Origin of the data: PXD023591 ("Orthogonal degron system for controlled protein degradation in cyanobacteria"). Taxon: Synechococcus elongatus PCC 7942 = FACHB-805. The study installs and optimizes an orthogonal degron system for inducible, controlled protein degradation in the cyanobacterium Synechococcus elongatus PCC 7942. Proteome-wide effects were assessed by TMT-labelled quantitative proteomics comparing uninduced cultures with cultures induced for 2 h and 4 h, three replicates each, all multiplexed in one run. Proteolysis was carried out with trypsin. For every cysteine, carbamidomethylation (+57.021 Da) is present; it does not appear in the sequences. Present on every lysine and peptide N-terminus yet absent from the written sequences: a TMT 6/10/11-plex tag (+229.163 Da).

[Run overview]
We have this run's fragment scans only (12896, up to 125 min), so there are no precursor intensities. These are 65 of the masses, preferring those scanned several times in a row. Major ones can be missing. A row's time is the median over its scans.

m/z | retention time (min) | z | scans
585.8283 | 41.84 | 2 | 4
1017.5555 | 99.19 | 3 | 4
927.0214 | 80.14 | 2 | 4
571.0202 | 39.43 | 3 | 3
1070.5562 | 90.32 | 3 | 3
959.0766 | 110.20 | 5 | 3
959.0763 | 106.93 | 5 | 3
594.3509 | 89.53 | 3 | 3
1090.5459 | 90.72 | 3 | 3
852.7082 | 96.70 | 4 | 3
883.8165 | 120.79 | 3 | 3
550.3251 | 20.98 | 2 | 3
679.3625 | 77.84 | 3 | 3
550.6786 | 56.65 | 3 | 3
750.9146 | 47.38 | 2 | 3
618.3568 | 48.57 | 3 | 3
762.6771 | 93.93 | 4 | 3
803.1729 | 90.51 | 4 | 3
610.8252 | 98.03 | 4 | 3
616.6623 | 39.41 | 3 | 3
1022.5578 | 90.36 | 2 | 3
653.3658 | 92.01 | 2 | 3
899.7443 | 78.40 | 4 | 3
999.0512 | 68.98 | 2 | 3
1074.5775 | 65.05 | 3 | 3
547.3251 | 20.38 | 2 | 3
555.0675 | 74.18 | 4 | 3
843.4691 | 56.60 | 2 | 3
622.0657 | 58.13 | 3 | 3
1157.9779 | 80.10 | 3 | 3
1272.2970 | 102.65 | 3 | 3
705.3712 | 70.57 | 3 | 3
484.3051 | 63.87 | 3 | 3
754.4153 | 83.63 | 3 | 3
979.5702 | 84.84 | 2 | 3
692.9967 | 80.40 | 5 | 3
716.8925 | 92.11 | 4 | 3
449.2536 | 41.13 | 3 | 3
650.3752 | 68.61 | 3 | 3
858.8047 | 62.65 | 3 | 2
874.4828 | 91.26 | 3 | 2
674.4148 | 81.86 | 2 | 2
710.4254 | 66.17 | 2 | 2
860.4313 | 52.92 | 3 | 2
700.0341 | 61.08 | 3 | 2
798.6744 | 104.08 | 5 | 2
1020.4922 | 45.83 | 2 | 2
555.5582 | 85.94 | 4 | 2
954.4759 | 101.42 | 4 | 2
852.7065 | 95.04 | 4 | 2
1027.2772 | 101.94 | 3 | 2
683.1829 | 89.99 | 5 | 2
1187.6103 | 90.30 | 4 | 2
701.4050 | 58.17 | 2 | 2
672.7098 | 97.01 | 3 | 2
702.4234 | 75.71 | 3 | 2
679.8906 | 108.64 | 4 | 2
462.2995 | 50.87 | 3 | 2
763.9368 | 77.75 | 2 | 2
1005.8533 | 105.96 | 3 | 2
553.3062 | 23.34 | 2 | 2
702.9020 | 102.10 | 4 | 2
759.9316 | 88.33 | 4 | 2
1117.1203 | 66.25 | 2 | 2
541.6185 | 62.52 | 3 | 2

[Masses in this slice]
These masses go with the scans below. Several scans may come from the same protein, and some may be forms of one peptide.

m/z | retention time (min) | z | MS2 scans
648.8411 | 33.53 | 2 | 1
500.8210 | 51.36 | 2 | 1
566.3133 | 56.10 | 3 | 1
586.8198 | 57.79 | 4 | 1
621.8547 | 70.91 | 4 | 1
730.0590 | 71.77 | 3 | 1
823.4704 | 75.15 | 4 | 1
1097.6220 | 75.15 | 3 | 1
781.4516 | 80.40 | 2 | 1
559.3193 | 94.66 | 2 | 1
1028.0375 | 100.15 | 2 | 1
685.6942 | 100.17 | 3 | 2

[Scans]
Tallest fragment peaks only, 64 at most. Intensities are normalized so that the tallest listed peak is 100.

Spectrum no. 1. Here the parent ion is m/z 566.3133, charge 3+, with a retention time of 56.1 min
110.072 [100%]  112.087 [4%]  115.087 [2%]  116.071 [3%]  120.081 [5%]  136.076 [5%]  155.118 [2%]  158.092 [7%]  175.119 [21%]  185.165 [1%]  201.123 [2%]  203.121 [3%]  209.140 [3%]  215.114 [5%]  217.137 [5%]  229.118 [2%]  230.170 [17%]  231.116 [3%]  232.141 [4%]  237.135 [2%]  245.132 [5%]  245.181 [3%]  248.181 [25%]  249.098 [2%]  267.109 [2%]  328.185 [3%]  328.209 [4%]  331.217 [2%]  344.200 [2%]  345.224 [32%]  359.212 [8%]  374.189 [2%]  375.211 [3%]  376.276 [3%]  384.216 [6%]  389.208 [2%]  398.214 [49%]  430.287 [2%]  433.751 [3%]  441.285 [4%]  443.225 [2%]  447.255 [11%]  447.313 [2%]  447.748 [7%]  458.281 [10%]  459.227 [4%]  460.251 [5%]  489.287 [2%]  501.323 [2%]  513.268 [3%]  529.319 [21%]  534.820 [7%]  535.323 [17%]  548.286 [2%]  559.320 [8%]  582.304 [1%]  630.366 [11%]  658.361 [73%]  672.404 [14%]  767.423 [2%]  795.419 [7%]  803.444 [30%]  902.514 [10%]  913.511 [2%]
Fragment ions:
175.12,y1
232.14,y2
345.22,y3
460.25,y4
559.32,y5
672.40,y6
803.44,y7
902.51,y8
359.21,b1
458.28,b2
529.32,b3
658.36,b4
795.42,b5
398.21,b5++
447.75,b6++
513.27,b7++
158.09,y1-NH3
215.11,y2-NH3
443.23,y4-NH3
389.21,b5-H2O++
331.22,a1
430.29,a2
501.32,a3
630.37,a4
767.42,a5
201.12,int. DL-CO
203.12,int. VM-CO
209.14,int. HV-CO
217.14,int. ML-CO
229.12,int. DL
231.12,int. VM
237.14,int. HV
245.13,int. ML
249.10,int. EH-H2O
267.11,int. EH
328.19,int. LVD
344.20,int. VML
459.23,int. MLVD
110.07,immonium H
112.09,immonium R-NH3
230.17,tag ion
Shortlist:
- EVAEHVMLVDLGR [0.99]
Source protein: Anthranilate synthase component 1 (Synpcc7942_1003, Q31PI6)

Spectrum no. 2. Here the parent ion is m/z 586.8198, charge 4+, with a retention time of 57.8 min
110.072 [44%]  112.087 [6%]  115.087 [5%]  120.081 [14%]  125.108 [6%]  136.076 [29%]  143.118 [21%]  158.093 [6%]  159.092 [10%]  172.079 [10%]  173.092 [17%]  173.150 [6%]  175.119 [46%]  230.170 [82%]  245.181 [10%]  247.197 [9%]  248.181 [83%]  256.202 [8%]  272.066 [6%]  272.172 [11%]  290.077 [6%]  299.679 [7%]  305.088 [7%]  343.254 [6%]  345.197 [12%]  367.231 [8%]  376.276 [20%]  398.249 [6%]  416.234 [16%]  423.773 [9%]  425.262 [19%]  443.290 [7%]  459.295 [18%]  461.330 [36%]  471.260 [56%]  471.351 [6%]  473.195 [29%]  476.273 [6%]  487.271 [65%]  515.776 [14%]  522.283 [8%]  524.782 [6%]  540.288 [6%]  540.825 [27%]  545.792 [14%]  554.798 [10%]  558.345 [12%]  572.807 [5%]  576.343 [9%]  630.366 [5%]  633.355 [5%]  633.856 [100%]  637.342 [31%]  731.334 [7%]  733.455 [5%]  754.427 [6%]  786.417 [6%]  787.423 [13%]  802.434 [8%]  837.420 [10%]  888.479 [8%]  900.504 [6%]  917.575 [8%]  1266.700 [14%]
Fragment ions:
175.12,y1
425.26,y3
540.29,y4
637.34,y5
837.42,y7
733.46,b4
367.23,b4++
423.77,b5++
917.58,b6
459.30,b6++
540.83,b7++
576.34,b8++
1266.70,b9
633.86,b9++
754.43,b11++
158.09,y1-NH3
522.28,y4-H2O
110.07,immonium H
112.09,immonium R-NH3
136.08,immonium Y
230.17,tag ion
Shortlist:
- RLYAIAYADLQAEPDLHR [0.99]
Source protein: Anthranilate synthase component 1 (Synpcc7942_1003, Q31PI6)

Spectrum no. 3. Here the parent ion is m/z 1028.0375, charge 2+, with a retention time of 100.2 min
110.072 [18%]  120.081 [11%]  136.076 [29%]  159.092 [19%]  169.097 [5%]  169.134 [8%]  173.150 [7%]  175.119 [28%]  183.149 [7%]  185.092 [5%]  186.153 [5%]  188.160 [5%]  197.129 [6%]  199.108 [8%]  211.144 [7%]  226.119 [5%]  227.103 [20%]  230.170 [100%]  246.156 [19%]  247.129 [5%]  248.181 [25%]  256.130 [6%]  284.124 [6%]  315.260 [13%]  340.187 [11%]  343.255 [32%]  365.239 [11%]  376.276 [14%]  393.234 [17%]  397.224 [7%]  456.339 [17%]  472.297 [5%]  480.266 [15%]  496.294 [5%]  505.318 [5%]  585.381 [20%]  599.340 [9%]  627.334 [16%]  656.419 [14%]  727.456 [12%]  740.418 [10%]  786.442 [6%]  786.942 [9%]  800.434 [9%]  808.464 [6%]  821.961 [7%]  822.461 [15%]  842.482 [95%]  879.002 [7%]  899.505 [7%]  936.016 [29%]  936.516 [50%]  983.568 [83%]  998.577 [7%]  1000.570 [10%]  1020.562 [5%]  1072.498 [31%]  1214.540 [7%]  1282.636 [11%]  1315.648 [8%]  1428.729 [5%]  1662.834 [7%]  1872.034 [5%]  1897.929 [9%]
Fragment ions:
175.12,y1
246.16,y2
983.57,y8
1315.65,y11
1428.73,y12
1662.83,y14
393.23,b1
480.27,b2
627.33,b3
740.42,b4
1072.50,b7
1282.64,b9
365.24,a1
599.34,a3
397.22,int. PLW
496.29,int. PLWV
120.08,immonium F
136.08,immonium Y
159.09,immonium W
230.17,tag ion
Shortlist:
- YSFLGCDPLWVLEAR [0.99]
Source protein: Anthranilate synthase component 1 (Synpcc7942_1003, Q31PI6)

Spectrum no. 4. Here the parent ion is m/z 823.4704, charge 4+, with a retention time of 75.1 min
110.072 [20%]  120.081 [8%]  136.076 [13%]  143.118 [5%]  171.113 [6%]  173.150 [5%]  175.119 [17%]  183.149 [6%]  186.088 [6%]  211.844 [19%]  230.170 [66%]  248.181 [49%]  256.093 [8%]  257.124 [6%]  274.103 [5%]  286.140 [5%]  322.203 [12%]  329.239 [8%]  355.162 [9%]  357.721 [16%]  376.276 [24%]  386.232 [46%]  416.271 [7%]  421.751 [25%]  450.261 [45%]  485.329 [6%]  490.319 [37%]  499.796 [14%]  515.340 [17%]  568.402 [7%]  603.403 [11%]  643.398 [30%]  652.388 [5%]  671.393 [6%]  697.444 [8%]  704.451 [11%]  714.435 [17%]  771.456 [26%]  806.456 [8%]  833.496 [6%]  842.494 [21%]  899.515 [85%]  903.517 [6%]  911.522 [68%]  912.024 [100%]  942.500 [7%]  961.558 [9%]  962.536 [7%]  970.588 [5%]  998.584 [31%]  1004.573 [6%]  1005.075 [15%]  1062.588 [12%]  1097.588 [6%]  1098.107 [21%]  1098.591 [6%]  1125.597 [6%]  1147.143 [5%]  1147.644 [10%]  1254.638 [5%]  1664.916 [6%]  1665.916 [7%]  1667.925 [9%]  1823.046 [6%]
Fragment ions:
376.28,y1
490.32,y2
603.40,y3
704.45,y4
833.50,y5
962.54,y6
1125.60,y7
1254.64,y8
806.46,y9++
911.52,y11++
1004.57,y13++
1147.14,y16++
329.24,b1
416.27,b2
515.34,b3
643.40,b4
714.44,b5
771.46,b6
842.49,b7
899.52,b8
998.58,b9
970.59,a9
143.12,int. VA-CO
171.11,int. VA
186.09,int. GAG
256.09,int. ADS-H2O
257.12,int. QAG
274.10,int. ADS
286.14,int. VAD
568.40,int. PIK
697.44,int. PIKE
136.08,immonium Y
230.17,tag ion
912.02,y11++ M+1
1005.08,y13++ M+1
1147.64,y16++ M+1
Shortlist:
- VSVQAGAGVVADSVPIKEYEETLNK [0.99]
Source protein: Anthranilate synthase component 1 (Synpcc7942_1003, Q31PI6)

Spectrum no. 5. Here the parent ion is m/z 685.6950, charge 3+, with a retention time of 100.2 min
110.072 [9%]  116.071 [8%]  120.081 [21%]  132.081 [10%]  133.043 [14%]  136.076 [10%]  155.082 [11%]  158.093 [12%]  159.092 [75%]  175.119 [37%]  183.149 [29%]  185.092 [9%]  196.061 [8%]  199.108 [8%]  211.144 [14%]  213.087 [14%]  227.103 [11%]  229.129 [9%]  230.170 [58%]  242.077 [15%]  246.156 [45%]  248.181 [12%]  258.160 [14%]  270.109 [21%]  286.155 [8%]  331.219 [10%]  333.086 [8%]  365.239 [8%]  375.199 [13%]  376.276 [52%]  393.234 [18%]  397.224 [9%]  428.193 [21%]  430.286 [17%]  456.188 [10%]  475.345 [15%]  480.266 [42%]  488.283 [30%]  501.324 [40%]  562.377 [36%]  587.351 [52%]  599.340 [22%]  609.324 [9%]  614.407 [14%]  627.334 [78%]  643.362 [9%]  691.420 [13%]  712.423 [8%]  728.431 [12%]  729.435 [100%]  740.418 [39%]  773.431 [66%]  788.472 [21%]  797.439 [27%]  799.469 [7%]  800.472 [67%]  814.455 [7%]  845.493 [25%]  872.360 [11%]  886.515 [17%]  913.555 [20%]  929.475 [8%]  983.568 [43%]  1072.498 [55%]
The same neutral mass as scan 3, at another charge and at about the same time. Recurring here: that scan's b1, b2, b3, b4, b7, y1, y2 and y8.
Fragment ions:
175.12,y1
246.16,y2
375.20,y3
488.28,y4
587.35,y5
773.43,y6
886.52,y7
983.57,y8
393.23,b1
480.27,b2
627.33,b3
740.42,b4
797.44,b5
1072.50,b7
158.09,y1-NH3
229.13,y2-NH3
609.32,b3-H2O
365.24,a1
599.34,a3
712.42,a4
183.15,int. PL-CO
185.09,int. DP-CO
211.14,int. PL
213.09,int. DP
258.16,int. WV-CO
286.16,int. WV
333.09,int. GCD
397.22,int. PLW
120.08,immonium F
133.04,immonium C(cam)
136.08,immonium Y
159.09,immonium W
230.17,tag ion
Shortlist:
- YSFLGCDPLWVLEAR [0.99]
Source protein: Anthranilate synthase component 1 (Synpcc7942_1003, Q31PI6)

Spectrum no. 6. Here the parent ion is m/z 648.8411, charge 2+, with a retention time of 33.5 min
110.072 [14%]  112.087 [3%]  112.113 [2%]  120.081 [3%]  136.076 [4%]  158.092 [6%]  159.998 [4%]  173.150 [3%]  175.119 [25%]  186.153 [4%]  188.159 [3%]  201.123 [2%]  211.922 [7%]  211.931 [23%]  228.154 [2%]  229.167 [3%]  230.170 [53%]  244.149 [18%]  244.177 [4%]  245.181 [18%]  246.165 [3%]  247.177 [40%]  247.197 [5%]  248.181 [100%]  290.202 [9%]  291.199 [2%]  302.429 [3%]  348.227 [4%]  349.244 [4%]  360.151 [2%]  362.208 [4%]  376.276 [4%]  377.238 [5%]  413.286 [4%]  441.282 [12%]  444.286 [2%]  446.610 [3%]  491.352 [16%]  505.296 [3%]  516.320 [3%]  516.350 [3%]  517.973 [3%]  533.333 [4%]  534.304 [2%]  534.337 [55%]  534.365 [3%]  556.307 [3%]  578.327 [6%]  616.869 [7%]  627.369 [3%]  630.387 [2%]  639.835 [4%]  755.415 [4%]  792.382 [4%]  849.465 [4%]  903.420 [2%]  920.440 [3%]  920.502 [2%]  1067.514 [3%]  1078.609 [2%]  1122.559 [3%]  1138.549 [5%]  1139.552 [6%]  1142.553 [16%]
Fragment ions:
175.12,y1
792.38,y8
920.44,y9
377.24,b1
505.30,b2
849.47,b6
920.50,b7
1122.56,b9
158.09,y1-NH3
360.15,y3-NH3
903.42,y9-NH3
349.24,a1
639.84,precursor-H2O++
112.09,immonium R-NH3
120.08,immonium F
230.17,tag ion
Shortlist:
- FQGSLSASDR [0.90]
Source protein: Anthranilate synthase component 1 (Synpcc7942_1003, Q31PI6)

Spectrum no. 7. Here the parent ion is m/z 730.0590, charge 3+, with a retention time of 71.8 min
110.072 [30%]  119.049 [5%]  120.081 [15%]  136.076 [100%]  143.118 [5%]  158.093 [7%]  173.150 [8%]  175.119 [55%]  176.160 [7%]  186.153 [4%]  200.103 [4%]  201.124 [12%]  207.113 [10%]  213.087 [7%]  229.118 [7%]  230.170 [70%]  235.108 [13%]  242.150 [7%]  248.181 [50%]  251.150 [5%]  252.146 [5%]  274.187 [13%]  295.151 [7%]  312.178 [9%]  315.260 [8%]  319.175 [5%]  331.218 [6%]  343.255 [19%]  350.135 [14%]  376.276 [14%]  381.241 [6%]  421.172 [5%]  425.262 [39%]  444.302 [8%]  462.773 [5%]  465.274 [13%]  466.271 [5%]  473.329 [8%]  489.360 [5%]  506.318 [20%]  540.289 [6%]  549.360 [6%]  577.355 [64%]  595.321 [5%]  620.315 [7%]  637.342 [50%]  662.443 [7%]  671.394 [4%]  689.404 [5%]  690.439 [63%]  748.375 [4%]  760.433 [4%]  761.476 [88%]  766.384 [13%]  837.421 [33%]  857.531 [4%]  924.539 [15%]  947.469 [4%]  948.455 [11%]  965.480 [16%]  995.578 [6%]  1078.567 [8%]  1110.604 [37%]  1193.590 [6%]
Compared with scan 2, the neutral mass is about 156.09 Da lighter. The peaks in common include scan 2's y1, y3, y4, y5 and y7. Shifted by that mass: that scan's b4 to 577.36 (b3 here), b6 to 761.48 (b5 here), b9 to 1110.60 (b8 here).
Fragment ions:
175.12,y1
312.18,y2
425.26,y3
540.29,y4
637.34,y5
319.18,y5++
766.38,y6
837.42,y7
965.48,y8
1078.57,y9
1193.59,y10
343.26,b1
506.32,b2
577.36,b3
690.44,b4
761.48,b5
924.54,b6
995.58,b7
1110.60,b8
158.09,y1-NH3
295.15,y2-NH3
620.32,y5-NH3
748.38,y6-H2O
947.47,y8-H2O
948.46,y8-NH3
315.26,a1
549.36,a3
662.44,a4
200.10,int. QA
201.12,int. DL-CO
207.11,int. YA-CO
213.09,int. PD
229.12,int. DL
235.11,int. YA
242.15,int. LQ
251.15,int. LH
350.14,int. YAD
421.17,int. AYAD
110.07,immonium H
136.08,immonium Y
230.17,tag ion
Shortlist:
- LYAIAYADLQAEPDLHR [0.99]
Source protein: Anthranilate synthase component 1 (Synpcc7942_1003, Q31PI6)

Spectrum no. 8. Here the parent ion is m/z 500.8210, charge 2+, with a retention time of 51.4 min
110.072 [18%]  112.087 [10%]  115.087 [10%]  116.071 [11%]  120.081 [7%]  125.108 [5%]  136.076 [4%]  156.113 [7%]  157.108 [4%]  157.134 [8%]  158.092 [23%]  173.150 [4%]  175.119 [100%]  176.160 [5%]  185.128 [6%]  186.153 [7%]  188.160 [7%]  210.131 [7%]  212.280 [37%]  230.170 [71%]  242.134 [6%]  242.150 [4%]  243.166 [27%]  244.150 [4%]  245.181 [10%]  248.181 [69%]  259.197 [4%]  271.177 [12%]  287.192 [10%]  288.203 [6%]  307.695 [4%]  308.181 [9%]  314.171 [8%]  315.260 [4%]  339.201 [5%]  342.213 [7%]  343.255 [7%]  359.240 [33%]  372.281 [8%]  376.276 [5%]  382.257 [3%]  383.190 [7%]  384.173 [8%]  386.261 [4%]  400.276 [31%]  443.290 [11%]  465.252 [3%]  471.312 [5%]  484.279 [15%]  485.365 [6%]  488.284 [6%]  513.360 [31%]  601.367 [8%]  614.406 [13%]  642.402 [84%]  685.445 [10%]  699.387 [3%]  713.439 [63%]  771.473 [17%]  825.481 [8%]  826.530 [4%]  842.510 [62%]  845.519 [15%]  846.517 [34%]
Fragment ions:
175.12,y1
288.20,y2
359.24,y3
488.28,y4
601.37,y5
287.19,b1
400.28,b2
513.36,b3
642.40,b4
713.44,b5
826.53,b6
157.11,y1-H2O
158.09,y1-NH3
271.18,y2-NH3
342.21,y3-NH3
259.20,a1
372.28,a2
485.37,a3
614.41,a4
685.45,a5
157.13,int. AI-CO
185.13,int. AI
314.17,int. LEA
112.09,immonium R-NH3
230.17,tag ion
Shortlist:
- GLLEAIR [0.99]
Source protein: Anthranilate synthase component 1 (Synpcc7942_1003, Q31PI6)

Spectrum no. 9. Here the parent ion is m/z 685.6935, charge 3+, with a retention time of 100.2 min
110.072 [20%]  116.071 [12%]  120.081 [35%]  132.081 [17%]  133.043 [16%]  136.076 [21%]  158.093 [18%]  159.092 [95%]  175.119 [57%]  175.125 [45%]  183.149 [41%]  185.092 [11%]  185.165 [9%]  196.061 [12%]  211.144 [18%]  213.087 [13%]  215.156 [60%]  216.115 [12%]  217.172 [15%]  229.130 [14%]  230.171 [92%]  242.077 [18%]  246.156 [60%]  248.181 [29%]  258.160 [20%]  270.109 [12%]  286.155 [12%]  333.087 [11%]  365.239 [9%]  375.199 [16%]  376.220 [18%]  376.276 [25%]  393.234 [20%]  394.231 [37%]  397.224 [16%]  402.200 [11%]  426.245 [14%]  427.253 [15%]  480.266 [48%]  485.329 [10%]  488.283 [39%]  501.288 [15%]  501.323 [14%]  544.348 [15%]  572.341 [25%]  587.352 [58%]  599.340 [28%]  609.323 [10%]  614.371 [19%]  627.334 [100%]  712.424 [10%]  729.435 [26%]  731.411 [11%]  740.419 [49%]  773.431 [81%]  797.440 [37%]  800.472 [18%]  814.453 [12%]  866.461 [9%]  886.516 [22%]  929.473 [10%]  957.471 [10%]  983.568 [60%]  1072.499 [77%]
Same neutral mass as scan 3, at another charge and at about the same time. The peaks in common include that scan's b1, b2, b3, b4, b7, y1, y2 and y8.
Fragment ions:
175.12,y1
246.16,y2
375.20,y3
488.28,y4
587.35,y5
773.43,y6
886.52,y7
983.57,y8
393.23,b1
480.27,b2
627.33,b3
740.42,b4
797.44,b5
957.47,b6
1072.50,b7
158.09,y1-NH3
229.13,y2-NH3
609.32,b3-H2O
365.24,a1
599.34,a3
712.42,a4
929.47,a6
183.15,int. PL-CO
185.09,int. DP-CO
211.14,int. PL
213.09,int. DP
258.16,int. WV-CO
286.16,int. WV
333.09,int. GCD
397.22,int. PLW
120.08,immonium F
133.04,immonium C(cam)
136.08,immonium Y
159.09,immonium W
230.17,tag ion
Shortlist:
- YSFLGCDPLWVLEAR [0.99]
Source protein: Anthranilate synthase component 1 (Synpcc7942_1003, Q31PI6)

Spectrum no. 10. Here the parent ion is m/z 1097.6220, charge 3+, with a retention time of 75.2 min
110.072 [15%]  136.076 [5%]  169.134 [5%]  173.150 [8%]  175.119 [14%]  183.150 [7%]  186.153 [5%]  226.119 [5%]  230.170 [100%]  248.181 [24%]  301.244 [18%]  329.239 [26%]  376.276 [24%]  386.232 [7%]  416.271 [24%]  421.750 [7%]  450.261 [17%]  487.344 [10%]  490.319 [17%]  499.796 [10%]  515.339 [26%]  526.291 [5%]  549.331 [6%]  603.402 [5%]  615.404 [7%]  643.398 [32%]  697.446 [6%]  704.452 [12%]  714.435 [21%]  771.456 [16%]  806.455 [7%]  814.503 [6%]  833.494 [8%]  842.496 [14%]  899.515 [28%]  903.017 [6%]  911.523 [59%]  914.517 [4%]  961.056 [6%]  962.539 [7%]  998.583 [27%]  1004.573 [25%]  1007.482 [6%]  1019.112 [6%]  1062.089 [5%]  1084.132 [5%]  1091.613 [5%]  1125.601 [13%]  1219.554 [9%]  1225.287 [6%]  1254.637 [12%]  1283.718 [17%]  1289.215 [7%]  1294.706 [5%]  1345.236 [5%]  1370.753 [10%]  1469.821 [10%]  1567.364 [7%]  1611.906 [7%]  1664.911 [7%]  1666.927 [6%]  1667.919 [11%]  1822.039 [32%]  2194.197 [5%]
The same neutral mass as scan 4, at another charge and at about the same time. The peaks in common include scan 4's y4, y5, y6, y7, y8, y9++, y11++ and y13++.
Fragment ions:
376.28,y1
490.32,y2
603.40,y3
704.45,y4
833.49,y5
962.54,y6
1125.60,y7
1254.64,y8
1611.91,y9
806.46,y9++
1822.04,y11
911.52,y11++
961.06,y12++
1004.57,y13++
1062.09,y14++
2194.20,y15
1289.22,y20++
329.24,b1
416.27,b2
515.34,b3
643.40,b4
714.44,b5
771.46,b6
842.50,b7
899.52,b8
998.58,b9
1283.72,b12
1370.75,b13
1469.82,b14
1019.11,b17++
903.02,y11-NH3++
301.24,a1
487.34,a3
615.40,a4
814.50,a7
1091.61,precursor-H2O+++
697.45,int. PIKE
136.08,immonium Y
230.17,tag ion
Shortlist:
- VSVQAGAGVVADSVPIKEYEETLNK [0.99]
Source protein: Anthranilate synthase component 1 (Synpcc7942_1003, Q31PI6)

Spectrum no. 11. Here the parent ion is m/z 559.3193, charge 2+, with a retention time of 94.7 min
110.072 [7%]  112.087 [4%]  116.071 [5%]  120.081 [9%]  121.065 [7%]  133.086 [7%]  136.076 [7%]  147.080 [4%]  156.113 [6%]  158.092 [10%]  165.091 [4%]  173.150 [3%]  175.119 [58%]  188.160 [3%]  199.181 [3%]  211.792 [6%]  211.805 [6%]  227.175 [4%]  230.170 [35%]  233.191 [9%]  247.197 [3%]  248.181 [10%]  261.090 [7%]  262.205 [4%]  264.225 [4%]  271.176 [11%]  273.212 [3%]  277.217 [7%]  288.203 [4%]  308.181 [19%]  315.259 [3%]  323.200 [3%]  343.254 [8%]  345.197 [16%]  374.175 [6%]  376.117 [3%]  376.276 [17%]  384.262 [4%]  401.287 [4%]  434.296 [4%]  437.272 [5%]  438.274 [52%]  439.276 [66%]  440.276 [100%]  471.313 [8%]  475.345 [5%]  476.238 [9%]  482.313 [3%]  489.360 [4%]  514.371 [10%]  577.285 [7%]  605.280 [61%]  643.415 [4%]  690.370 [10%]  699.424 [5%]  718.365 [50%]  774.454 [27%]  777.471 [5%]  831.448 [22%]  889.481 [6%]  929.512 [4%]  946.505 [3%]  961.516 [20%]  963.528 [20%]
Fragment ions:
175.12,y1
288.20,y2
401.29,y3
345.20,b1
158.09,y1-NH3
271.18,y2-NH3
384.26,y3-NH3
112.09,immonium R-NH3
230.17,tag ion
Shortlist:
- DAWDLLR [0.90]
Source protein: Anthranilate synthase component 1 (Synpcc7942_1003, Q31PI6)

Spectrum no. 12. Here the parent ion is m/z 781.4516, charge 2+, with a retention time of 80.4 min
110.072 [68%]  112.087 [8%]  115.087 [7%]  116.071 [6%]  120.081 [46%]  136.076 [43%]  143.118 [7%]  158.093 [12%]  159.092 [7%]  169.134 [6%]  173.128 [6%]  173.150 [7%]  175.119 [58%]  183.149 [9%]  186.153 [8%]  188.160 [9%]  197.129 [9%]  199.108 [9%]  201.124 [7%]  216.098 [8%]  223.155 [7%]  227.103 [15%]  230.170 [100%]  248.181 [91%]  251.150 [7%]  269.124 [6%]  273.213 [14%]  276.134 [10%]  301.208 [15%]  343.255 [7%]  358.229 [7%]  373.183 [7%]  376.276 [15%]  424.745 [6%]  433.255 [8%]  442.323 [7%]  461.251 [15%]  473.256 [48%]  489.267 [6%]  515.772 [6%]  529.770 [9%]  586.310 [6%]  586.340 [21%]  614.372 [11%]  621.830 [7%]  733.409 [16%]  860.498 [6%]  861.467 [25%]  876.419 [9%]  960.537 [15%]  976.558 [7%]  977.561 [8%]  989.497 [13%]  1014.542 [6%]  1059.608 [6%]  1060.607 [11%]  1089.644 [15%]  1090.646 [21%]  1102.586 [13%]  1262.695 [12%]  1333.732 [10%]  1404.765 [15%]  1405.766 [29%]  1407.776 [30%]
Fragment ions:
175.12,y1
976.56,y8
1089.64,y9
301.21,b1
358.23,b2
473.26,b3
586.34,b4
733.41,b5
861.47,b6
960.54,b7
1059.61,b8
158.09,y1-NH3
373.18,y3-NH3
273.21,a1
112.09,immonium R-NH3
120.08,immonium F
230.17,tag ion
977.56,y8 M+1
Shortlist:
- AGDIFQVVLSQR [0.99]
Source protein: Anthranilate synthase component 1 (Synpcc7942_1003, Q31PI6)

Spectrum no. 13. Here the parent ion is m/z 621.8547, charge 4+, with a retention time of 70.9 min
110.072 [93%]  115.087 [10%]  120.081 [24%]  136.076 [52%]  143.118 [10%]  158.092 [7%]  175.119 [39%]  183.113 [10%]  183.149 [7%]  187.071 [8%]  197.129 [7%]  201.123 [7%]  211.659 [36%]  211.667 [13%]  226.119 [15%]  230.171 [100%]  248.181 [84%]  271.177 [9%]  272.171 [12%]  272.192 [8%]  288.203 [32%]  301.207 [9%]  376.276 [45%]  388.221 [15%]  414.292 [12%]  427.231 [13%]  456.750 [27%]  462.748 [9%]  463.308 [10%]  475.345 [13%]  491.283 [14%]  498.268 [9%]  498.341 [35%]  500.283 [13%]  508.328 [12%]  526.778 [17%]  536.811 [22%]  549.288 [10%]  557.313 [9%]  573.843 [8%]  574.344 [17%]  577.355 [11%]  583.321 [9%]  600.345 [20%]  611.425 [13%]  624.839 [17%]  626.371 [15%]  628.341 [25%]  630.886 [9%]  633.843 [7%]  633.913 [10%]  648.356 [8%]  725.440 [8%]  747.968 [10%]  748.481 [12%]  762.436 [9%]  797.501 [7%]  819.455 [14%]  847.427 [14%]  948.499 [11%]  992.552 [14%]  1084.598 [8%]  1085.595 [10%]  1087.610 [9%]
Fragment ions:
175.12,y1
288.20,y2
498.34,y4
611.43,y5
748.48,y6
992.55,y8
491.28,b3
628.34,b4
427.23,b6++
462.75,b7++
498.27,b8++
526.78,b9++
583.32,b10++
633.84,b11++
158.09,y1-NH3
271.18,y2-NH3
624.84,b11-H2O++
600.35,a4
110.07,immonium H
120.08,immonium F
230.17,tag ion
Shortlist:
- FGGHPQAAGLTLIDEHLPLLR [0.99]
Source protein: Exonuclease RecJ (Synpcc7942_0517, Q31QX0)

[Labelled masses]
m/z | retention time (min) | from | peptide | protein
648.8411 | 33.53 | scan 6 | FQGSLSASDR | Anthranilate synthase component 1 (Q31PI6)
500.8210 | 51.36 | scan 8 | GLLEAIR | Anthranilate synthase component 1 (Q31PI6)
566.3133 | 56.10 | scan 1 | EVAEHVMLVDLGR | Anthranilate synthase component 1 (Q31PI6)
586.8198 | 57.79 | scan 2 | RLYAIAYADLQAEPDLHR | Anthranilate synthase component 1 (Q31PI6)
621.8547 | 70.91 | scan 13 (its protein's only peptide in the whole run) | FGGHPQAAGLTLIDEHLPLLR | Exonuclease RecJ (Q31QX0) (rests on one peptide)
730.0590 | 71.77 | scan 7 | LYAIAYADLQAEPDLHR | Anthranilate synthase component 1 (Q31PI6)
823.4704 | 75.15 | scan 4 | VSVQAGAGVVADSVPIKEYEETLNK | Anthranilate synthase component 1 (Q31PI6)
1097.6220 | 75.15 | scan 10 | VSVQAGAGVVADSVPIKEYEETLNK | Anthranilate synthase component 1 (Q31PI6)
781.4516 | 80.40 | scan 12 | AGDIFQVVLSQR | Anthranilate synthase component 1 (Q31PI6)
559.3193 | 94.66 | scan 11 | DAWDLLR | Anthranilate synthase component 1 (Q31PI6)
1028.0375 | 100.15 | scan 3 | YSFLGCDPLWVLEAR | Anthranilate synthase component 1 (Q31PI6)
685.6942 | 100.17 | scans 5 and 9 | YSFLGCDPLWVLEAR | Anthranilate synthase component 1 (Q31PI6)

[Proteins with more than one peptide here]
- Scans 1, 2, 3, 4, 5, 6, 7, 8, 9, 10, 11 and 12: 9 peptides of Anthranilate synthase component 1 (Synpcc7942_1003, Q31PI6). These scans cover residues 61-75, 167-184, 200-209, 248-259, 348-360, 402-408, 472-496 and 499-505 of its 517 residues.